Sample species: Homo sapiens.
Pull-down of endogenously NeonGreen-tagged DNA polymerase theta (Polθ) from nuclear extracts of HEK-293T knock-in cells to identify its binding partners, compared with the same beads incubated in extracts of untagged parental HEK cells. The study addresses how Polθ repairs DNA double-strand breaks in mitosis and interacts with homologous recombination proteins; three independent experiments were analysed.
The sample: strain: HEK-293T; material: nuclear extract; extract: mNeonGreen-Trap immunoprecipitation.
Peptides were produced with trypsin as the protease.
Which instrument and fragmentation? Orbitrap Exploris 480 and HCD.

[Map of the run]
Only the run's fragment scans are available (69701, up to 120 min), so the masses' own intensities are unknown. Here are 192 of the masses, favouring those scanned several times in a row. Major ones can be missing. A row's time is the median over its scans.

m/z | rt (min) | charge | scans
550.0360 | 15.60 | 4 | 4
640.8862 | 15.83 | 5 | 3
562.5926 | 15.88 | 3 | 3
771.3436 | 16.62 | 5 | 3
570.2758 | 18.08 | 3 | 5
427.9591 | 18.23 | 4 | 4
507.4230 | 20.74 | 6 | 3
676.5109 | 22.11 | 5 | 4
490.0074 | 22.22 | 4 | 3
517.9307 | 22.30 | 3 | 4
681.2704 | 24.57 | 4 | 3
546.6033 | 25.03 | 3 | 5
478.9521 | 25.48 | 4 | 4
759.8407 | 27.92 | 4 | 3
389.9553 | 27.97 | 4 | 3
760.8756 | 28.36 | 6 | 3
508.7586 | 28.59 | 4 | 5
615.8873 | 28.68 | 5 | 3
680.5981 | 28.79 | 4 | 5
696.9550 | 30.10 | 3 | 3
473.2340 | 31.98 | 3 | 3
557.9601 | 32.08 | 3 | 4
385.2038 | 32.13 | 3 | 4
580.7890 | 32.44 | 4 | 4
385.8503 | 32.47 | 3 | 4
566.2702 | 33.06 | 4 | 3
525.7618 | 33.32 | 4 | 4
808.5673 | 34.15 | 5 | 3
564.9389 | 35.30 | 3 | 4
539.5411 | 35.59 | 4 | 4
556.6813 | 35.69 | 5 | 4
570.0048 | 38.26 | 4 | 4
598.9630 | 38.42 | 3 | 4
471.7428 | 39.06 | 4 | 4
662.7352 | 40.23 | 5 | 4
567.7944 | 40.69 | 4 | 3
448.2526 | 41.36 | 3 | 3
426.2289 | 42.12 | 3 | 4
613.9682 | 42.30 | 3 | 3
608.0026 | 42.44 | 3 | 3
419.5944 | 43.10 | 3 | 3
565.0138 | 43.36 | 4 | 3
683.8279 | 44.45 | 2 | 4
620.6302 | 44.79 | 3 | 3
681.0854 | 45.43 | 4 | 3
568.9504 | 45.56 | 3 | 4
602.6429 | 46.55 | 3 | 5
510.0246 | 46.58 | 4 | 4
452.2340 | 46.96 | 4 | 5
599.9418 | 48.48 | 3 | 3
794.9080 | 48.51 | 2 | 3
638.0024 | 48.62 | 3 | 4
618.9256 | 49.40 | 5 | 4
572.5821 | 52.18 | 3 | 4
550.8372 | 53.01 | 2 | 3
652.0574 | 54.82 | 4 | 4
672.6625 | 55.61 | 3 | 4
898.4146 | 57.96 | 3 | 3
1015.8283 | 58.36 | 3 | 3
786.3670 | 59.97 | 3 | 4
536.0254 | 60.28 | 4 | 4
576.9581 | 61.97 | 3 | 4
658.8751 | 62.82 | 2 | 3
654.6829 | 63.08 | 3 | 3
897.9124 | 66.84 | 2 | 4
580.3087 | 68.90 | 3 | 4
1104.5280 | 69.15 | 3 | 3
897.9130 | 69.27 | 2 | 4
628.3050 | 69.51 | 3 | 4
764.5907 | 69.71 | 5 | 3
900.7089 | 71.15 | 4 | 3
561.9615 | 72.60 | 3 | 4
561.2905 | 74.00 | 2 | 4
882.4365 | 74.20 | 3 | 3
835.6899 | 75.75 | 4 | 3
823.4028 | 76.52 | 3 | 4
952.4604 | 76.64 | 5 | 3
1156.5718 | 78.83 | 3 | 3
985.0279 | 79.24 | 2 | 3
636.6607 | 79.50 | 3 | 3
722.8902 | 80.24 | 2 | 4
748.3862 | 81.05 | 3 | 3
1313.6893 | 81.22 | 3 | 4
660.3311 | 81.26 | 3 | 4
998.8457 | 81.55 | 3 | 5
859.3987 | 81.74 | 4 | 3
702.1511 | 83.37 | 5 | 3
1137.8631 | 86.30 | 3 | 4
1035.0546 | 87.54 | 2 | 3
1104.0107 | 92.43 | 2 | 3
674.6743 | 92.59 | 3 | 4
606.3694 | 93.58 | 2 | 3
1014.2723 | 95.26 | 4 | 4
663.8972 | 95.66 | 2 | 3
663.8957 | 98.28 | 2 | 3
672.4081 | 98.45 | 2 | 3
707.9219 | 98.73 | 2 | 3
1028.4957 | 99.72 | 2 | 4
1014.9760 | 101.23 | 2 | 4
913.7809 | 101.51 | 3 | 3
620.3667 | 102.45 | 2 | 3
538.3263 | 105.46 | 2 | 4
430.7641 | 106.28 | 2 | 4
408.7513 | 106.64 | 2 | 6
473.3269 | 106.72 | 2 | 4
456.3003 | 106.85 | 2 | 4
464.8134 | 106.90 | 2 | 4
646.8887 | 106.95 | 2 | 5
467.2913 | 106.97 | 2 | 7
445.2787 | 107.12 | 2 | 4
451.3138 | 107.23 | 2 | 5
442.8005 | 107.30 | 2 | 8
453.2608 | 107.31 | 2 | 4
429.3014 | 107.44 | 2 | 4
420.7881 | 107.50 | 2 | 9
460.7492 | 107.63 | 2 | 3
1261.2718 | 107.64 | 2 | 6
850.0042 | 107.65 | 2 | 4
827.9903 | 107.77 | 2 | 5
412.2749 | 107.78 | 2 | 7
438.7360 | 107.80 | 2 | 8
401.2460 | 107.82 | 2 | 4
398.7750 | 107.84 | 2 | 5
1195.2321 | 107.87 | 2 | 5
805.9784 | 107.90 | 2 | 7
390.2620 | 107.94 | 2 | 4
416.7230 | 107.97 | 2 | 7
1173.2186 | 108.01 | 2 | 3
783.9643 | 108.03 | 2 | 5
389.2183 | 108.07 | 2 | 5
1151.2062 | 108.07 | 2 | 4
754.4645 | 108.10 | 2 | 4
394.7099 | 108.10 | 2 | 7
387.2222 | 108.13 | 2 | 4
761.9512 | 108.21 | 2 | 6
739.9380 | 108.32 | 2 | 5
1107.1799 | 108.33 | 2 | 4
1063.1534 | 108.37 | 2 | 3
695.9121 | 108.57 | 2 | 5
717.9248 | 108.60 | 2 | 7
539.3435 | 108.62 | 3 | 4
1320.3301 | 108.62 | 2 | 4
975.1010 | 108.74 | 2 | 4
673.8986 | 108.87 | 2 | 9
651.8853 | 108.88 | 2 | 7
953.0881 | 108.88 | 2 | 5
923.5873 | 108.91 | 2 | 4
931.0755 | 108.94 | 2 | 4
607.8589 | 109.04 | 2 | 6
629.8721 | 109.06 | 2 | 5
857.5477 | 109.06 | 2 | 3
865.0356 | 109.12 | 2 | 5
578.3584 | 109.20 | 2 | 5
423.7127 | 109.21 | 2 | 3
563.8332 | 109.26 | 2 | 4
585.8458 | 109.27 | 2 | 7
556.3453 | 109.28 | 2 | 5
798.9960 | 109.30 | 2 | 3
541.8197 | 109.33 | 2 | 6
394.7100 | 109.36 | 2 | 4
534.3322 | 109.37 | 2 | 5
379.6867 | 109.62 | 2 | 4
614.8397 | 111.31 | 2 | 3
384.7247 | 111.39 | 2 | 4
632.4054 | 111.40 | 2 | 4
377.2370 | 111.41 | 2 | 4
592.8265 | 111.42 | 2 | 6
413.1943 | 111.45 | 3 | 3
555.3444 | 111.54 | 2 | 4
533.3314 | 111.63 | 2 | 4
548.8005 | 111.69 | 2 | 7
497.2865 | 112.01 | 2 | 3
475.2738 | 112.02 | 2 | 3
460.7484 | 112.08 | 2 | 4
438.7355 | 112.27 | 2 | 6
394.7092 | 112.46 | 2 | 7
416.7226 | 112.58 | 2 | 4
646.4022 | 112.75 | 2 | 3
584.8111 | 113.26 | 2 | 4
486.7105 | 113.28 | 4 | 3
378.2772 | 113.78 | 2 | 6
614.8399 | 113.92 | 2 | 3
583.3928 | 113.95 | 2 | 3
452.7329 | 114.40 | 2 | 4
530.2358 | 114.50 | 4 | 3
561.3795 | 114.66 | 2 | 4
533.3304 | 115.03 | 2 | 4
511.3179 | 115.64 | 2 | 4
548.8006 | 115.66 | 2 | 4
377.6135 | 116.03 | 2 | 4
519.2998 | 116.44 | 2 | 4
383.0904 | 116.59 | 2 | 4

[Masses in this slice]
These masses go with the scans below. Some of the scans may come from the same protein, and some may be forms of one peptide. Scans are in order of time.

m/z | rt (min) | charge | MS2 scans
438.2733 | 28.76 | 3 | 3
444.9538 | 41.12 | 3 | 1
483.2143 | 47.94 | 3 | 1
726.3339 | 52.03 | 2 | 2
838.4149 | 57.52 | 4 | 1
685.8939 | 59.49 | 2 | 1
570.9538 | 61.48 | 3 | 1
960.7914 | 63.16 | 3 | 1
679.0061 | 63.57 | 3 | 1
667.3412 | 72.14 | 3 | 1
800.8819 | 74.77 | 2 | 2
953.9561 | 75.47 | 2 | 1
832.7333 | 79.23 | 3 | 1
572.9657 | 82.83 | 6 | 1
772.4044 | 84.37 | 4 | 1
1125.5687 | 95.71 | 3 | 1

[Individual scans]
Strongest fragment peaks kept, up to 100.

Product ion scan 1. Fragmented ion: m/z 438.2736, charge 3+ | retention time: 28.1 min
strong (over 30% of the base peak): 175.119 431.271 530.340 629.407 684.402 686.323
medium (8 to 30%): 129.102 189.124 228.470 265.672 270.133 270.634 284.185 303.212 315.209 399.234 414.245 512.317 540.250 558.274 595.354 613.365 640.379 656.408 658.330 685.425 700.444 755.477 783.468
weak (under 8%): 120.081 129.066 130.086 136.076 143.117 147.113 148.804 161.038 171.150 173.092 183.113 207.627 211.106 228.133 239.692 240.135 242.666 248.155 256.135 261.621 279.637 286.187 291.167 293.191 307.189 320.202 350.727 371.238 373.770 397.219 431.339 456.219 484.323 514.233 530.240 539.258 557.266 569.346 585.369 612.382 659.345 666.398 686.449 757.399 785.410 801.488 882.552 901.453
Candidates:
1. IRELTAVVQKR (confidence 99%)
From: Small ribosomal subunit protein uS3 (RPS3, P23396)
Fragment assignments:
530.340,y4+
684.402,b6+
431.271,y3+
175.119,y1+
629.407,y5+
783.468,b7+
613.365,b5+
656.408,a6+
595.354,b5-H2O+
700.444,y6+
303.212,y2+
755.477,a7+
512.317,b4+
265.672,y4++
399.234,b3+
414.245,y3-NH3+
315.209,y5++
286.187,y2-NH3+
666.398,b6-H2O+
307.189,b5++
207.627,y3-NH3++
612.382,y5-NH3+
484.323,a4+
173.092,int(TA)
371.238,a3+
228.133,int(VQ)
350.727,y6++
801.488,y7+
585.369,a5+

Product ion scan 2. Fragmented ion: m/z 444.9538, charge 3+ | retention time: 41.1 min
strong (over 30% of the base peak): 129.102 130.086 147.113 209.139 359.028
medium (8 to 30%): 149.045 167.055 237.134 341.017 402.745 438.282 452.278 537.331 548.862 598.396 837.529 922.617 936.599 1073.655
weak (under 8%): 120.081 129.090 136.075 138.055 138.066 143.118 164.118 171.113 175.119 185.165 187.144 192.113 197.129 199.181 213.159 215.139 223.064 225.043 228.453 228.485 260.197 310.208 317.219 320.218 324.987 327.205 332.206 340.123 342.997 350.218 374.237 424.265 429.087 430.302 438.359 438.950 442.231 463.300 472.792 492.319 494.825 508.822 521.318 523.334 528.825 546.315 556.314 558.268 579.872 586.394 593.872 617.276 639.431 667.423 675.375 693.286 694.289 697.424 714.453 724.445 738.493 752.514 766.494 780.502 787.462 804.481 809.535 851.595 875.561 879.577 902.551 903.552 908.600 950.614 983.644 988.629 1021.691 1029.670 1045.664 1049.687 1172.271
Candidates:
1. HVLLRQGVLGIK (confidence 99%)
From: Small ribosomal subunit protein uS3 (RPS3, P23396)
Fragment assignments:
130.086,y1-NH3+
209.139,a2+
147.113,y1+
129.102,y1-H2O+
237.134,b2+
537.331,b10++
452.278,b8++
1073.655,b10+
548.862,y10++
598.396,y11++
402.745,b7++
508.822,b9++
317.219,y3+
903.552,b8+
143.118,int(LG-CO)
260.197,y2+
804.481,b7+
332.206,b3-H2O+
1045.664,a10+
430.302,y4+
350.218,b3+
875.561,a8+
185.165,int(VL-CO)
492.319,y9++
593.872,b11++
586.394,y6+
438.950,p-H2O+++
697.424,y7-NH3+
787.462,b7-NH3+
213.159,int(VL)
528.825,b10-NH3++
171.113,int(LG)
327.205,int(GVLG)
374.237,b6++
310.208,b5++
714.453,y7+
463.300,b4+
983.644,y9+

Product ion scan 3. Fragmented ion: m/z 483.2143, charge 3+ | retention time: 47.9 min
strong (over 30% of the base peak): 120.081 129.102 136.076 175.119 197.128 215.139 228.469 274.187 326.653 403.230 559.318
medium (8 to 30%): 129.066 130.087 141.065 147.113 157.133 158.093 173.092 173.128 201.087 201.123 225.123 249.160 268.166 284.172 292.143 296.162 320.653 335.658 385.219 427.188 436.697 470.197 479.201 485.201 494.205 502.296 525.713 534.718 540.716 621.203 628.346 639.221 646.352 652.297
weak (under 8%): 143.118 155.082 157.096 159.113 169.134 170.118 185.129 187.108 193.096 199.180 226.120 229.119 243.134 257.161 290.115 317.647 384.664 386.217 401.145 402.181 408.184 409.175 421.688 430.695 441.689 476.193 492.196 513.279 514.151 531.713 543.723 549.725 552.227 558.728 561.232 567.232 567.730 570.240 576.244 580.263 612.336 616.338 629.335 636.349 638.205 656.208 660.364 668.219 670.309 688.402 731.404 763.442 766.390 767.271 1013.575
Candidates:
1. ELAEDGYSGVEVR with an aluminium ion in place of three protons (+23.958 Da) (unlocalised) (confidence 90%)
From: Small ribosomal subunit protein uS3 (RPS3, P23396)
Fragment assignments:
136.076,imm Y
215.139,a2+
274.187,y2+
175.119,y1+
326.653,y6-H2O++
292.143,y5++
436.697,y8-H2O++
652.297,y6-H2O+
225.123,b2-H2O+
335.658,y6++
427.188,y3+
296.162,b3-H2O+
158.093,y1-NH3+
494.205,y9-H2O++
243.134,b2+
670.309,y6+
257.161,y2-NH3+
408.184,y7-H2O++
558.728,y10-H2O++
567.730,y10++
409.175,y3-H2O+

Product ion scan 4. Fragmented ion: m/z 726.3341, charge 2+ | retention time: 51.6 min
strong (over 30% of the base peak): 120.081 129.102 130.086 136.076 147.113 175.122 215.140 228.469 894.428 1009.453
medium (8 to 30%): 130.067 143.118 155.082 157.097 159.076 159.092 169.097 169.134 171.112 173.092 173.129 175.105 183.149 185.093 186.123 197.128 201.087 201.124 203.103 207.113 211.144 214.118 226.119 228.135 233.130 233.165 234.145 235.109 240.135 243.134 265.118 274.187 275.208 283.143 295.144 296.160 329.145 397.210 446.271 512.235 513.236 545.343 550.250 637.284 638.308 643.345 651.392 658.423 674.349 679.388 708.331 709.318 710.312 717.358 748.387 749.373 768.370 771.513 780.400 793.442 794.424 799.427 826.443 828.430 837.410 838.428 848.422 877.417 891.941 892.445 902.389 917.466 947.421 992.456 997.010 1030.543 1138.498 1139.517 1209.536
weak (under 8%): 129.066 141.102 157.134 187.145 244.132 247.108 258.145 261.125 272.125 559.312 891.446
Against scan 3, the neutral mass is about 4.03 Da heavier. Recurring here: scan 3's b2+ and y2+. Moved by the same mass: scan 3's y6+ to 674.349.
Candidates:
1. ELAEDGYS(+27.99)GVEVR (confidence 90%)
From: Small ribosomal subunit protein uS3 (RPS3, P23396)
Fragment assignments:
136.076,imm Y
215.140,a2+
1009.453,y9+
894.428,y8+
1209.536,y11+
1138.498,y10+
674.349,y6+
243.134,b2+
274.187,y2+
837.410,y7+
296.160,b3-H2O+
272.125,int(S(+27.99)GV)
559.312,y5+

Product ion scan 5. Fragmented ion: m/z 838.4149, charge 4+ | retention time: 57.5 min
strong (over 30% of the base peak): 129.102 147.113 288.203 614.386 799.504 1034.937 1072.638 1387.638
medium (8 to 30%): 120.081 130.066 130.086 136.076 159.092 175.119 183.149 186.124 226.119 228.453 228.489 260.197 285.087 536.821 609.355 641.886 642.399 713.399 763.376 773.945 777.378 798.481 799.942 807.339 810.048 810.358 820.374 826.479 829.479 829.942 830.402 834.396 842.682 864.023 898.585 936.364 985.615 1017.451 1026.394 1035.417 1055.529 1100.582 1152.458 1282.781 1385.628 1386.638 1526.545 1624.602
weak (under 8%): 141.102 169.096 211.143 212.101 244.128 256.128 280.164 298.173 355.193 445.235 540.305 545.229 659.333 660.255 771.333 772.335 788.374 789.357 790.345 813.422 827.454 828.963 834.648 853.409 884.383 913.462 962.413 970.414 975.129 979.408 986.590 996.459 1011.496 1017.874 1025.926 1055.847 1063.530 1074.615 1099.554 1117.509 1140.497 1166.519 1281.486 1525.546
Candidates:
1. WDKDDFESEEEDVKSTQPISSVGKPASVIK (confidence 99%)
From: E3 ubiquitin-protein ligase RBBP6 (RBBP6, Q7Z6E9)
Fragment assignments:
129.102,y1-H2O+
1072.638,y11+
799.504,y8+
614.386,y6+
1034.937,b17++
147.113,y1+
159.092,imm W
120.081,imm F
641.886,y13++
130.086,y1-NH3+
985.615,y10+
1282.781,y13+
936.364,b7+
864.023,y17++
260.197,y2+
226.119,int(SVG-H2O)
1152.458,b9+
898.585,y9+
1624.602,b13+
536.821,y11++
1526.545,b12+ isotope
1055.529,y29+++
609.355,y18+++
807.339,b6+
1525.546,b12+
789.357,b20+++
280.164,int(PIS-H2O)
1025.926,b17-H2O++
660.255,b5+
298.173,int(PIS)
545.229,b4+
1281.486,b10+
244.128,int(SVG)
256.128,int(PAS)

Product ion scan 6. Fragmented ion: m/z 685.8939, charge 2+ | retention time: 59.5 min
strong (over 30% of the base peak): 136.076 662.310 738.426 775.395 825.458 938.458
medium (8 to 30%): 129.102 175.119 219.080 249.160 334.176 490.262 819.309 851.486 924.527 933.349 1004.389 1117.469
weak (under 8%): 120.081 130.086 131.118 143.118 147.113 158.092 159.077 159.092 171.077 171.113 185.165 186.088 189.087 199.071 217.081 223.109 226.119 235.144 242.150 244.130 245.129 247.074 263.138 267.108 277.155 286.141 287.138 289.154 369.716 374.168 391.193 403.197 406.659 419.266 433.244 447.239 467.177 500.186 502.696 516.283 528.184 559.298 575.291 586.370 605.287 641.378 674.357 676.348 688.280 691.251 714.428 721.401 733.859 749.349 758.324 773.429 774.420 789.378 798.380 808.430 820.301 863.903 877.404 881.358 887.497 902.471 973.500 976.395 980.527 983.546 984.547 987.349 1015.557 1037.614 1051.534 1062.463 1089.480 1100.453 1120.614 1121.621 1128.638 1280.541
Candidates:
1. LGYLVSPPQQIR (confidence 99%)
From: E3 ubiquitin-protein ligase RBBP6 (RBBP6, Q7Z6E9)
Fragment assignments:
136.076,imm Y
825.458,y7+
738.426,y6+
175.119,y1+
334.176,b3+
924.527,y8+
1037.614,y9+
721.401,y6-NH3+
641.378,y5+
158.092,y1-NH3+
171.113,b2+
369.716,y6++
143.118,a2+
808.430,y7-NH3+
433.244,int(GYLV)

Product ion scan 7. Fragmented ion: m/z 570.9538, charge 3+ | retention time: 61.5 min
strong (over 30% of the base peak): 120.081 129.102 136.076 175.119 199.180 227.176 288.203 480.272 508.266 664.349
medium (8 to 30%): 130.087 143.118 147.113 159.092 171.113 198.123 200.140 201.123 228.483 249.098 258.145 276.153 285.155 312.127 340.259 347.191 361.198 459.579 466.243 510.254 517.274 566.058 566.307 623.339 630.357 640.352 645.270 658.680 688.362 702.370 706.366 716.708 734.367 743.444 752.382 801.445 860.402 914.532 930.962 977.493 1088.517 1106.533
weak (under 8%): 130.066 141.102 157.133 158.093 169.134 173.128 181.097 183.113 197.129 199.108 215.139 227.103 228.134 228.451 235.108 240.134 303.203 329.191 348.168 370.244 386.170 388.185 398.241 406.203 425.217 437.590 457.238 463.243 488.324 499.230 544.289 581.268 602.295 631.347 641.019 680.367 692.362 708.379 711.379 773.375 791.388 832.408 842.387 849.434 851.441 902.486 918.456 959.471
Candidates:
1. RFGFPEGS(-18.01)VELYAEK (confidence 80%)
2. RFGFPE(-18.01)GSVELYAEK (confidence 10%)
These differ only in where the modification sits.
From: Small ribosomal subunit protein uS3 (RPS3, P23396)
Fragment assignments for the first candidate:
508.266,b4+
120.081,imm F
136.076,imm Y
480.272,a4+
129.102,y1-H2O+
734.367,b6+
147.113,y1+
510.254,y4+
752.382,y6+
361.198,b3+
347.191,y3+
623.339,y5+
130.087,y1-NH3+
860.402,b8+
1088.517,b10+
977.493,y9+
258.145,y2-H2O+
706.366,a6+
1106.533,y10+
276.153,y2+
842.387,b8-H2O+
130.066,y2-NH3++
832.408,a8+
602.295,y11++
959.471,b9+
773.375,b7-H2O+
791.388,b7+
851.441,y7+

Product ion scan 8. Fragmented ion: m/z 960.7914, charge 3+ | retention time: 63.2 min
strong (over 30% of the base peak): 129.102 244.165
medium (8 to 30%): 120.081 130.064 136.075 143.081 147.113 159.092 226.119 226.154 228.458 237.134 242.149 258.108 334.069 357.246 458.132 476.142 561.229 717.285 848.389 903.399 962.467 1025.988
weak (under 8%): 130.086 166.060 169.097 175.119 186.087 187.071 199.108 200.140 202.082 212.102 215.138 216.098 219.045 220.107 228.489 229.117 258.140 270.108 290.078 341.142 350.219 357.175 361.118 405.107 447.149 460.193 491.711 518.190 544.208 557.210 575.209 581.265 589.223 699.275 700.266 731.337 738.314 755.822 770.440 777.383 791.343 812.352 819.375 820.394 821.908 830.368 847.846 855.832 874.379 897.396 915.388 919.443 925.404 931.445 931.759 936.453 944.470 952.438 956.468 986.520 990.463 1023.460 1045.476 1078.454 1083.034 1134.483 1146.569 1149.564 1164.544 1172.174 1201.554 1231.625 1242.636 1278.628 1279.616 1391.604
Candidates:
1. AADCDLQITNAQTKEEYTDDNALIPK (confidence 99%)
From: E3 ubiquitin-protein ligase RBBP6 (RBBP6, Q7Z6E9)
Fragment assignments:
244.165,y2+
129.102,y1-H2O+
147.113,y1+
334.069,int(DCD)
258.108,b3+
476.142,b5+
143.081,b2+
136.075,imm Y
357.246,y3+
1025.988,y18++
226.154,y2-H2O+
717.285,b7+
458.132,b5-H2O+
561.229,a6+
1278.628,y11+
986.520,y9+
830.368,b8+
130.086,y1-NH3+
405.107,int(ADCD)
1146.569,y20++
699.275,b7-H2O+
357.175,int(DLQ)
1045.476,b10+
589.223,b6+
1149.564,y10+
290.078,int(ADC)
770.440,y7+
700.266,b7-NH3+
812.352,b8-H2O+
361.118,b4+

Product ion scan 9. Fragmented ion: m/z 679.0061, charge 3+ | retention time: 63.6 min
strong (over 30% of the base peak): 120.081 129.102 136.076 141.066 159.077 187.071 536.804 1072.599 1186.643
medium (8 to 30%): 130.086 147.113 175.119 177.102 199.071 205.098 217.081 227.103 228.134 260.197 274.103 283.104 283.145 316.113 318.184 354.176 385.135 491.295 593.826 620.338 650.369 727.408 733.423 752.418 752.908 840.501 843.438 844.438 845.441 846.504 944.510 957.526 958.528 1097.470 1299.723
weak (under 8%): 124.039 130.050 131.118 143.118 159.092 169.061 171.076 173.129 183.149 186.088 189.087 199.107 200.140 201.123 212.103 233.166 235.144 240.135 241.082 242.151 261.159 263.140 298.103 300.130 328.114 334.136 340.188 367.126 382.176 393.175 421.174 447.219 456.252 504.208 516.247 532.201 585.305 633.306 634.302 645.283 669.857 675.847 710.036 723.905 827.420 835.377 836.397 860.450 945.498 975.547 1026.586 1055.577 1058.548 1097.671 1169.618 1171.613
Candidates:
1. GEESEGFLNPELLETSRK (confidence 99%)
From: E3 ubiquitin-protein ligase RBBP6 (RBBP6, Q7Z6E9)
Fragment assignments:
1072.599,y9+
187.071,b2+
159.077,a2+
120.081,imm F
129.102,y1-H2O+
536.804,y9++
1186.643,y10+
733.423,y6+
846.504,y7+
620.338,y5+
147.113,y1+
593.826,y10++
199.071,int(ES-H2O)
217.081,int(ES)
205.098,int(GF)
228.134,int(LN)
227.103,int(PE)
130.086,y1-NH3+
177.102,int(GF-CO)
491.295,y4+
752.418,y13++
958.528,y8-NH3+
316.113,b3+
650.369,y11++
1299.723,y11+
385.135,b4-H2O+
274.103,int(SEG)
318.184,int(GFL)
975.547,y8+
860.450,y15++
171.076,int(TS-H2O)
189.087,int(TS)
233.166,int(FL-CO)
298.103,b3-H2O+
199.107,int(PE-CO)
169.061,b2-H2O+
340.188,int(PEL)
723.905,y12++
1169.618,y10-NH3+
200.140,int(LN-CO)
261.159,int(FL)
212.103,int(NP)
1055.577,y9-NH3+
421.174,int(SEGF)

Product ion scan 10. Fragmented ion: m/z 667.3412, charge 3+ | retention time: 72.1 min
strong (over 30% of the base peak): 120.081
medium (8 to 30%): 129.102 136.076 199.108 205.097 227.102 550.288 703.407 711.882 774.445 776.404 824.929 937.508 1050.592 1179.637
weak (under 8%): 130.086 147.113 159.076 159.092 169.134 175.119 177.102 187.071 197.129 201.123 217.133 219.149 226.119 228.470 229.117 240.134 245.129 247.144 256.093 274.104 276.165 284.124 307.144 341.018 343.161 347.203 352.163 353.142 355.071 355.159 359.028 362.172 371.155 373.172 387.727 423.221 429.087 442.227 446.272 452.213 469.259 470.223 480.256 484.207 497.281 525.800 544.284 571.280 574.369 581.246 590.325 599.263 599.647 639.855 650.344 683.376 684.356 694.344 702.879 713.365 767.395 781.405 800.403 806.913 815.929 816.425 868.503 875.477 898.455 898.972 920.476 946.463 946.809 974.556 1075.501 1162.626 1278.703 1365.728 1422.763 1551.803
Candidates:
1. FGFPEGSVELYAEKVATR (confidence 99%)
From: Small ribosomal subunit protein uS3 (RPS3, P23396)
Fragment assignments:
120.081,imm F
824.929,y15++
550.288,y15+++
937.508,y8+
711.882,y13++
774.445,y7+
205.097,b2+
1179.637,y10+
776.404,y14++
1050.592,y9+
227.102,int(PE)
199.108,int(PE-CO)
136.076,imm Y
703.407,y6+
446.272,y4+
175.119,y1+
1422.763,y13+
574.369,y5+
599.263,int(PEGSVE)
177.102,a2+
284.124,int(PEG)
347.203,y3+
371.155,int(PEGS)
1278.703,y11+
470.223,int(PEGSV)
590.325,y10++
767.395,y14-H2O++
469.259,y8++
816.425,y15-H2O++ isotope
525.800,y9++
683.376,y12++
373.172,int(EGSV)
352.163,b3+
217.133,int(FP-CO)
1551.803,y14+
1365.728,y12+
639.855,y11++
815.929,y15-H2O++
187.071,int(EG)
159.076,int(EG-CO)
276.165,y2+
229.117,int(VE)
898.455,y16++
387.727,y7++
245.129,int(FP)
920.476,y8-NH3+
201.123,int(VE-CO)
274.104,int(EGS)
256.093,int(EGS-H2O)
702.879,y13-H2O++

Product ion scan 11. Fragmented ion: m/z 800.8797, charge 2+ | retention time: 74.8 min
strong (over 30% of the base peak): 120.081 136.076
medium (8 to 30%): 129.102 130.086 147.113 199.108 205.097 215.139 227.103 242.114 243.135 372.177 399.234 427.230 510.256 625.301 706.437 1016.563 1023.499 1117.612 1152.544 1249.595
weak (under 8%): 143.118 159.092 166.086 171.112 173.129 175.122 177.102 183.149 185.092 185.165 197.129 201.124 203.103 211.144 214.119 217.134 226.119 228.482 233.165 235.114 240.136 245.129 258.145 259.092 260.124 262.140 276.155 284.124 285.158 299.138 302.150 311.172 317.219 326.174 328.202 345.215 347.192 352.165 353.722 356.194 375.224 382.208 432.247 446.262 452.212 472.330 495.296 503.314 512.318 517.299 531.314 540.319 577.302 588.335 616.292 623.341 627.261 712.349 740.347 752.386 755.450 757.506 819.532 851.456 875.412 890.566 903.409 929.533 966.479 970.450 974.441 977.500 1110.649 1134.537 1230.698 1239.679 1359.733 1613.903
Relative to scan 10, this peptide measures about 399.26 Da lighter. The peaks in common include that scan's b2+ and b3+. Shifted by that mass, divided by the ion's charge: scan 10's y12+ to 966.479 (y8+ here), y13+ to 1023.499 (y9+ here), y14+ to 1152.544 (y10+ here), y15++ to 625.301 (y11++ here).
Candidates:
1. FGFPEGS(+27.99)VELYAEK (confidence 90%)
From: Small ribosomal subunit protein uS3 (RPS3, P23396)
Fragment assignments:
120.081,imm F
136.076,imm Y
625.301,y11++
1249.595,y11+
1023.499,y9+
243.135,int(EL)
129.102,y1-H2O+
1152.544,y10+
215.139,int(EL-CO)
227.103,int(PE)
199.108,int(PE-CO)
205.097,b2+
147.113,y1+
130.086,y1-NH3+
510.256,y4+
347.192,y3+
623.341,y5+
627.261,int(PEGS(+27.99)VE)
752.386,y6+
284.124,int(PEG)
177.102,a2+
258.145,y2-H2O+
217.134,int(FP-CO)
1134.537,y10-H2O+
276.155,y2+
352.165,b3+
245.129,int(FP)
616.292,y11-H2O++
966.479,y8+
851.456,y7+
302.150,int(GFP)

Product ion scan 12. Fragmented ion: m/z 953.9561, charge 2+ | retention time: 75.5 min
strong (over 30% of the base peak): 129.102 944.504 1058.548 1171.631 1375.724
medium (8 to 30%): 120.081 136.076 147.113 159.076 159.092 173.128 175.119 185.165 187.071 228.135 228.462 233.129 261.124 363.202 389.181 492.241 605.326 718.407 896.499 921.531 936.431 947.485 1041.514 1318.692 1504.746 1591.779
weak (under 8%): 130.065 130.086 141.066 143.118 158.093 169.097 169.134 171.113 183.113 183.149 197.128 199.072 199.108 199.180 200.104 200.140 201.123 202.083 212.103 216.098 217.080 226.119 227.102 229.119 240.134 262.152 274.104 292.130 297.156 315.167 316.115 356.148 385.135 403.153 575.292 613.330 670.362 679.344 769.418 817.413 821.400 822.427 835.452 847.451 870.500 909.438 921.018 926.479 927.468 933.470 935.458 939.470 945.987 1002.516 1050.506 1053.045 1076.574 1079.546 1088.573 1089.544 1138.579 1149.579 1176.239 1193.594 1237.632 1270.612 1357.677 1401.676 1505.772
Relative to scan 9, the neutral mass is about 128.10 Da lighter. Recurring here: that scan's b2+ and b3+. Shifted by that mass: scan 9's y4+ to 363.202 (y3+ here), y5+ to 492.241 (y4+ here), y6+ to 605.326 (y5+ here), y7+ to 718.407 (y6+ here), y8+ to 847.451 (y7+ here).
Candidates:
1. GEESEGFLNPELLETSR (confidence 99%)
From: E3 ubiquitin-protein ligase RBBP6 (RBBP6, Q7Z6E9)
Fragment assignments:
944.504,y8+
1058.548,y9+
1171.631,y10+
1375.724,y12+
120.081,imm F
175.119,y1+
187.071,b2+
1318.692,y11+
718.407,y6+
159.076,a2+
605.326,y5+
492.241,y4+
363.202,y3+
228.135,int(LN)
1041.514,y9-NH3+
1504.746,y13+
1591.779,y14+
212.103,int(NP)
262.152,y2+
199.072,int(ES-H2O)
385.135,b4-H2O+
316.115,b3+
217.080,int(ES)
199.108,int(PE-CO)
274.104,int(SEG)
847.451,y7+
200.140,int(LN-CO)
227.102,int(PE)
927.468,y8-NH3+
158.093,y1-NH3+

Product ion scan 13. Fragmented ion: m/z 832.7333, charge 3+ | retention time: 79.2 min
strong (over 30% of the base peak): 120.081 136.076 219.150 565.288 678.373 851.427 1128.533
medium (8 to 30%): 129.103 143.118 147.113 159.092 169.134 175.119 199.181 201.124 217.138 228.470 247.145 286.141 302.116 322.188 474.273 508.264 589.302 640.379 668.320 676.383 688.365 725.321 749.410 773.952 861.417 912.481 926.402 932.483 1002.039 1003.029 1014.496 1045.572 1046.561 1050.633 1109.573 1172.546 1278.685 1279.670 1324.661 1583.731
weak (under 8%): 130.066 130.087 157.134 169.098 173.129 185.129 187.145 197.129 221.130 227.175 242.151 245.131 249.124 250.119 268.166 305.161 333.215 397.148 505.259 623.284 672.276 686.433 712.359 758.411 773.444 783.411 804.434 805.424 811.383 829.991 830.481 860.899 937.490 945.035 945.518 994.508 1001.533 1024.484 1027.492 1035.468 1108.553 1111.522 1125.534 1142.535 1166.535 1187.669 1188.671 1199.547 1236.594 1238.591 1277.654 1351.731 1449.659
Candidates:
1. FVDGLMIHSGDPVNYYVDT(+27.99)AVR (confidence 85%)
2. anything else (confidence 15%)
From: Small ribosomal subunit protein uS3 (RPS3, P23396)
Fragment assignments:
120.081,imm F
136.076,imm Y
219.150,a2+
851.427,y7+
1128.533,y9+
175.119,y1+
688.365,y6+
1014.496,y8+
589.302,y5+
1324.661,y11+
247.145,b2+
1172.546,b11+
286.141,int(DGL)
1583.731,y14+
474.273,y4+
397.148,int(HSGD)
1125.534,y20++
860.899,y15++
1111.522,y9-NH3+

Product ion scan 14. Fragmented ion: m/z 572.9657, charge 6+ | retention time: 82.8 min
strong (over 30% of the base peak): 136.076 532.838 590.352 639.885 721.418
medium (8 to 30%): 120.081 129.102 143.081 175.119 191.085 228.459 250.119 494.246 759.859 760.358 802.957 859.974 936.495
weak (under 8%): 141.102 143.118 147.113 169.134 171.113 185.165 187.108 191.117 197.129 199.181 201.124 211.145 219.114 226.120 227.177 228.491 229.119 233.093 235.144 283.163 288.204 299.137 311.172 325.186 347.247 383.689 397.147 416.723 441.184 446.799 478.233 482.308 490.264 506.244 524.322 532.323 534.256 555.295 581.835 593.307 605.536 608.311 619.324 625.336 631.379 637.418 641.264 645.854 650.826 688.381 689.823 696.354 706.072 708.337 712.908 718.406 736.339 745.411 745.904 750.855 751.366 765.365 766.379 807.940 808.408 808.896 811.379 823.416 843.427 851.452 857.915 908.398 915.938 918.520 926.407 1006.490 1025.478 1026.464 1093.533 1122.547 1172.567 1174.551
Candidates:
1. SMKFVDGLMIHSGDPVNYYVDTAVRHVLLR (confidence 99%)
From: Small ribosomal subunit protein uS3 (RPS3, P23396)
Fragment assignments:
136.076,imm Y
639.885,y11++
590.352,y10++
721.418,y12++
532.838,y9++
760.358,b14++ isotope
759.859,b14++
120.081,imm F
175.119,y1+
802.957,y13++
859.974,y14++
191.085,a2+
494.246,b4+
397.147,int(HSGD)
288.204,y2+
311.172,int(PVN)
593.307,b5+
851.452,y14-NH3++
169.134,int(PV-CO)
581.835,y10-NH3++
143.118,int(GL-CO)
199.181,int(LL-CO)
1122.547,b10+
524.322,y9-NH3++
631.379,y11-NH3++
637.418,y5+
171.113,int(GL)
750.855,b14-H2O++
197.129,int(PV)
712.908,y12-NH3++
446.799,y7++
482.308,y8++
765.365,b7+
227.177,int(LL)
857.915,b16++
708.337,b6+
490.264,int(KFVD)

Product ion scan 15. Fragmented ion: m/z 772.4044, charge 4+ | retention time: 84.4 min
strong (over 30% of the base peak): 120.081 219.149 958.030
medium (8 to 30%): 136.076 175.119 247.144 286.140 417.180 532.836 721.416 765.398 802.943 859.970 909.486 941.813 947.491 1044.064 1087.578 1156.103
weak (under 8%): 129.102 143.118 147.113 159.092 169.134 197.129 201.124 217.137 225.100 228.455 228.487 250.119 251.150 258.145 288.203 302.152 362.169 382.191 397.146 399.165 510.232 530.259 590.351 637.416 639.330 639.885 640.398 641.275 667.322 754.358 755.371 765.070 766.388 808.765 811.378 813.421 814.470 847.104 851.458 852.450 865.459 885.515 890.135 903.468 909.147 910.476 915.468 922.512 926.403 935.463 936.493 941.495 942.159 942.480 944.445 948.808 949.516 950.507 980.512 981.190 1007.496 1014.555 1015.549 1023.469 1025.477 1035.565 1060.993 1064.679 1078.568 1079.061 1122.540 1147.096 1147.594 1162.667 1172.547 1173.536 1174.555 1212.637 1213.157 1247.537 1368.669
Compared with scan 14, this peptide measures about 346.16 Da lighter. Recurring here: scan 14's y2+, y5+, y9++, y10++, y11++, y12++, y13++ and y14++. Moved by the same mass: scan 14's b5+ to 247.144 (b2+ here), b6+ to 362.169 (b3+ here).
Candidates:
1. FVDGLMIHSGDPVNYYVDTAVRHVLLR (confidence 99%)
From: Small ribosomal subunit protein uS3 (RPS3, P23396)
Fragment assignments:
120.081,imm F
219.149,a2+
958.030,y16++
1087.578,y19++
1156.103,y20++
859.970,y14++
286.140,int(DGL)
532.836,y9++
947.491,y25+++
247.144,b2+
721.416,y12++
175.119,y1+
136.076,imm Y
1044.064,y18++
417.180,int(DGLM)
802.943,y13++
397.146,int(HSGD)
1172.547,b11+
1212.637,y21++
639.885,y11++
1147.594,y20-NH3++
590.351,y10++
980.512,y26+++
1079.061,y19-NH3++
808.765,y21+++
949.516,y16-NH3++
362.169,b3+
852.450,y22+++
1015.549,y17++
851.458,y14-NH3++
1064.679,y9+
169.134,int(PV-CO)
251.150,int(IH)
225.100,int(HS)
909.147,y24+++
302.152,int(GLM)
1078.568,y19-H2O++
1162.667,y10-NH3+
1147.096,y20-H2O++
637.416,y5+
197.129,int(PV)
382.191,int(MIH)
288.203,y2+
890.135,y23+++
1368.669,b13+

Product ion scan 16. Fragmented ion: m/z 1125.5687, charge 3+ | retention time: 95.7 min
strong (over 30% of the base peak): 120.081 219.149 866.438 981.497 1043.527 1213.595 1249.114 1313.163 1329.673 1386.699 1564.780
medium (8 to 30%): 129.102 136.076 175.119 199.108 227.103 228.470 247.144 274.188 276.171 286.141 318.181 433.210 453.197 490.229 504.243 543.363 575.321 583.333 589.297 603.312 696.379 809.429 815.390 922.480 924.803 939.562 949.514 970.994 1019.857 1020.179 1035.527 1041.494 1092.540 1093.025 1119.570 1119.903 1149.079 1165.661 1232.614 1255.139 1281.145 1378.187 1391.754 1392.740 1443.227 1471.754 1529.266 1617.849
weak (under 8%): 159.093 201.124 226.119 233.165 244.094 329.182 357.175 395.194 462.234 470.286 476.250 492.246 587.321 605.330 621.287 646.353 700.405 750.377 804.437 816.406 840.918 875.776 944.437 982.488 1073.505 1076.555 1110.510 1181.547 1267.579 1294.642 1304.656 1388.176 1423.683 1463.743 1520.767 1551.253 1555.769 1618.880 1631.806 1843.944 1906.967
Candidates:
1. FVADGIFKAELNEFLTRELAEDGYSGVEVR (confidence 99%)
From: Small ribosomal subunit protein uS3 (RPS3, P23396)
Fragment assignments:
1386.699,y24++
1249.114,y22++
1313.163,y23++
866.438,y8+
219.149,a2+
120.081,imm F
1043.527,y28+++
1213.595,y21++
1564.780,y28++
274.188,y2+
247.144,b2+
1149.079,y20++
1471.754,y26++
175.119,y1+
575.321,a6+
1119.903,p-NH3+++
1092.540,y19++
809.429,y7+
1529.266,y27++
1255.139,b22++
603.312,b6+
1035.527,y18++
490.229,b5+
136.076,imm Y
433.210,b4+
276.171,int(FK)
970.994,y17++
1378.187,y24-NH3++
286.141,int(VAD)
318.181,b3+
949.514,b9+
1443.227,y25++
504.243,int(LNEF)
1119.570,p-H2O+++
587.321,b11-H2O++
357.175,int(ELN)
1076.555,y29+++
1294.642,y12+
1520.767,y27-NH3++
1181.547,y11+
244.094,int(NE)
462.234,a5+
1304.656,y23-NH3++
1423.683,y13+
1551.253,b28++
646.353,y6+
750.377,b7+
1110.510,y10+
329.182,int(KAE)
840.918,y15++
476.250,int(FKAE)
1555.769,y28-H2O++

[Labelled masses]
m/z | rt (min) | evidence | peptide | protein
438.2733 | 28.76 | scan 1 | IRELTAVVQKR | RPS3
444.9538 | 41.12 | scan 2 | HVLLRQGVLGIK | RPS3
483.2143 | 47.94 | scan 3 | ELAEDGYSGVEVR with an aluminium ion in place of three protons (+23.958 Da) (unlocalised) | RPS3
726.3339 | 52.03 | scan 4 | ELAEDGYS(+27.99)GVEVR | RPS3
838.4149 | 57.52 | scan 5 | WDKDDFESEEEDVKSTQPISSVGKPASVIK | RBBP6
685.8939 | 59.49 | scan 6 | LGYLVSPPQQIR | RBBP6
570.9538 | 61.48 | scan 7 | RFGFPEGS(-18.01)VELYAEK (site uncertain) | RPS3
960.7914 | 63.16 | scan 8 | AADCDLQITNAQTKEEYTDDNALIPK | RBBP6
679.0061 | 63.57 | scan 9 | GEESEGFLNPELLETSRK | RBBP6
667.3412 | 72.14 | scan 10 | FGFPEGSVELYAEKVATR | RPS3
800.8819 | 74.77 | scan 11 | FGFPEGS(+27.99)VELYAEK | RPS3
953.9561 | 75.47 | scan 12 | GEESEGFLNPELLETSR | RBBP6
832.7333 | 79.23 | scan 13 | FVDGLMIHSGDPVNYYVDT(+27.99)AVR | RPS3
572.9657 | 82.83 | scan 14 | SMKFVDGLMIHSGDPVNYYVDTAVRHVLLR | RPS3
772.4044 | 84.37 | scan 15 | FVDGLMIHSGDPVNYYVDTAVRHVLLR | RPS3
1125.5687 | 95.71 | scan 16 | FVADGIFKAELNEFLTRELAEDGYSGVEVR | RPS3

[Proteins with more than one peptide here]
- Scans 1, 2, 3, 4, 7, 10, 11, 13, 14, 15 and 16: 10 peptides of Small ribosomal subunit protein uS3 (RPS3, P23396). These scans cover residues 11-40, 66-94 and 149-185 of its 243 residues.
- Scans 5, 6, 8, 9 and 12: 5 peptides of E3 ubiquitin-protein ligase RBBP6 (RBBP6, Q7Z6E9). These scans cover residues 41-66, 511-522, 942-959 and 1321-1350 of its 1792 residues.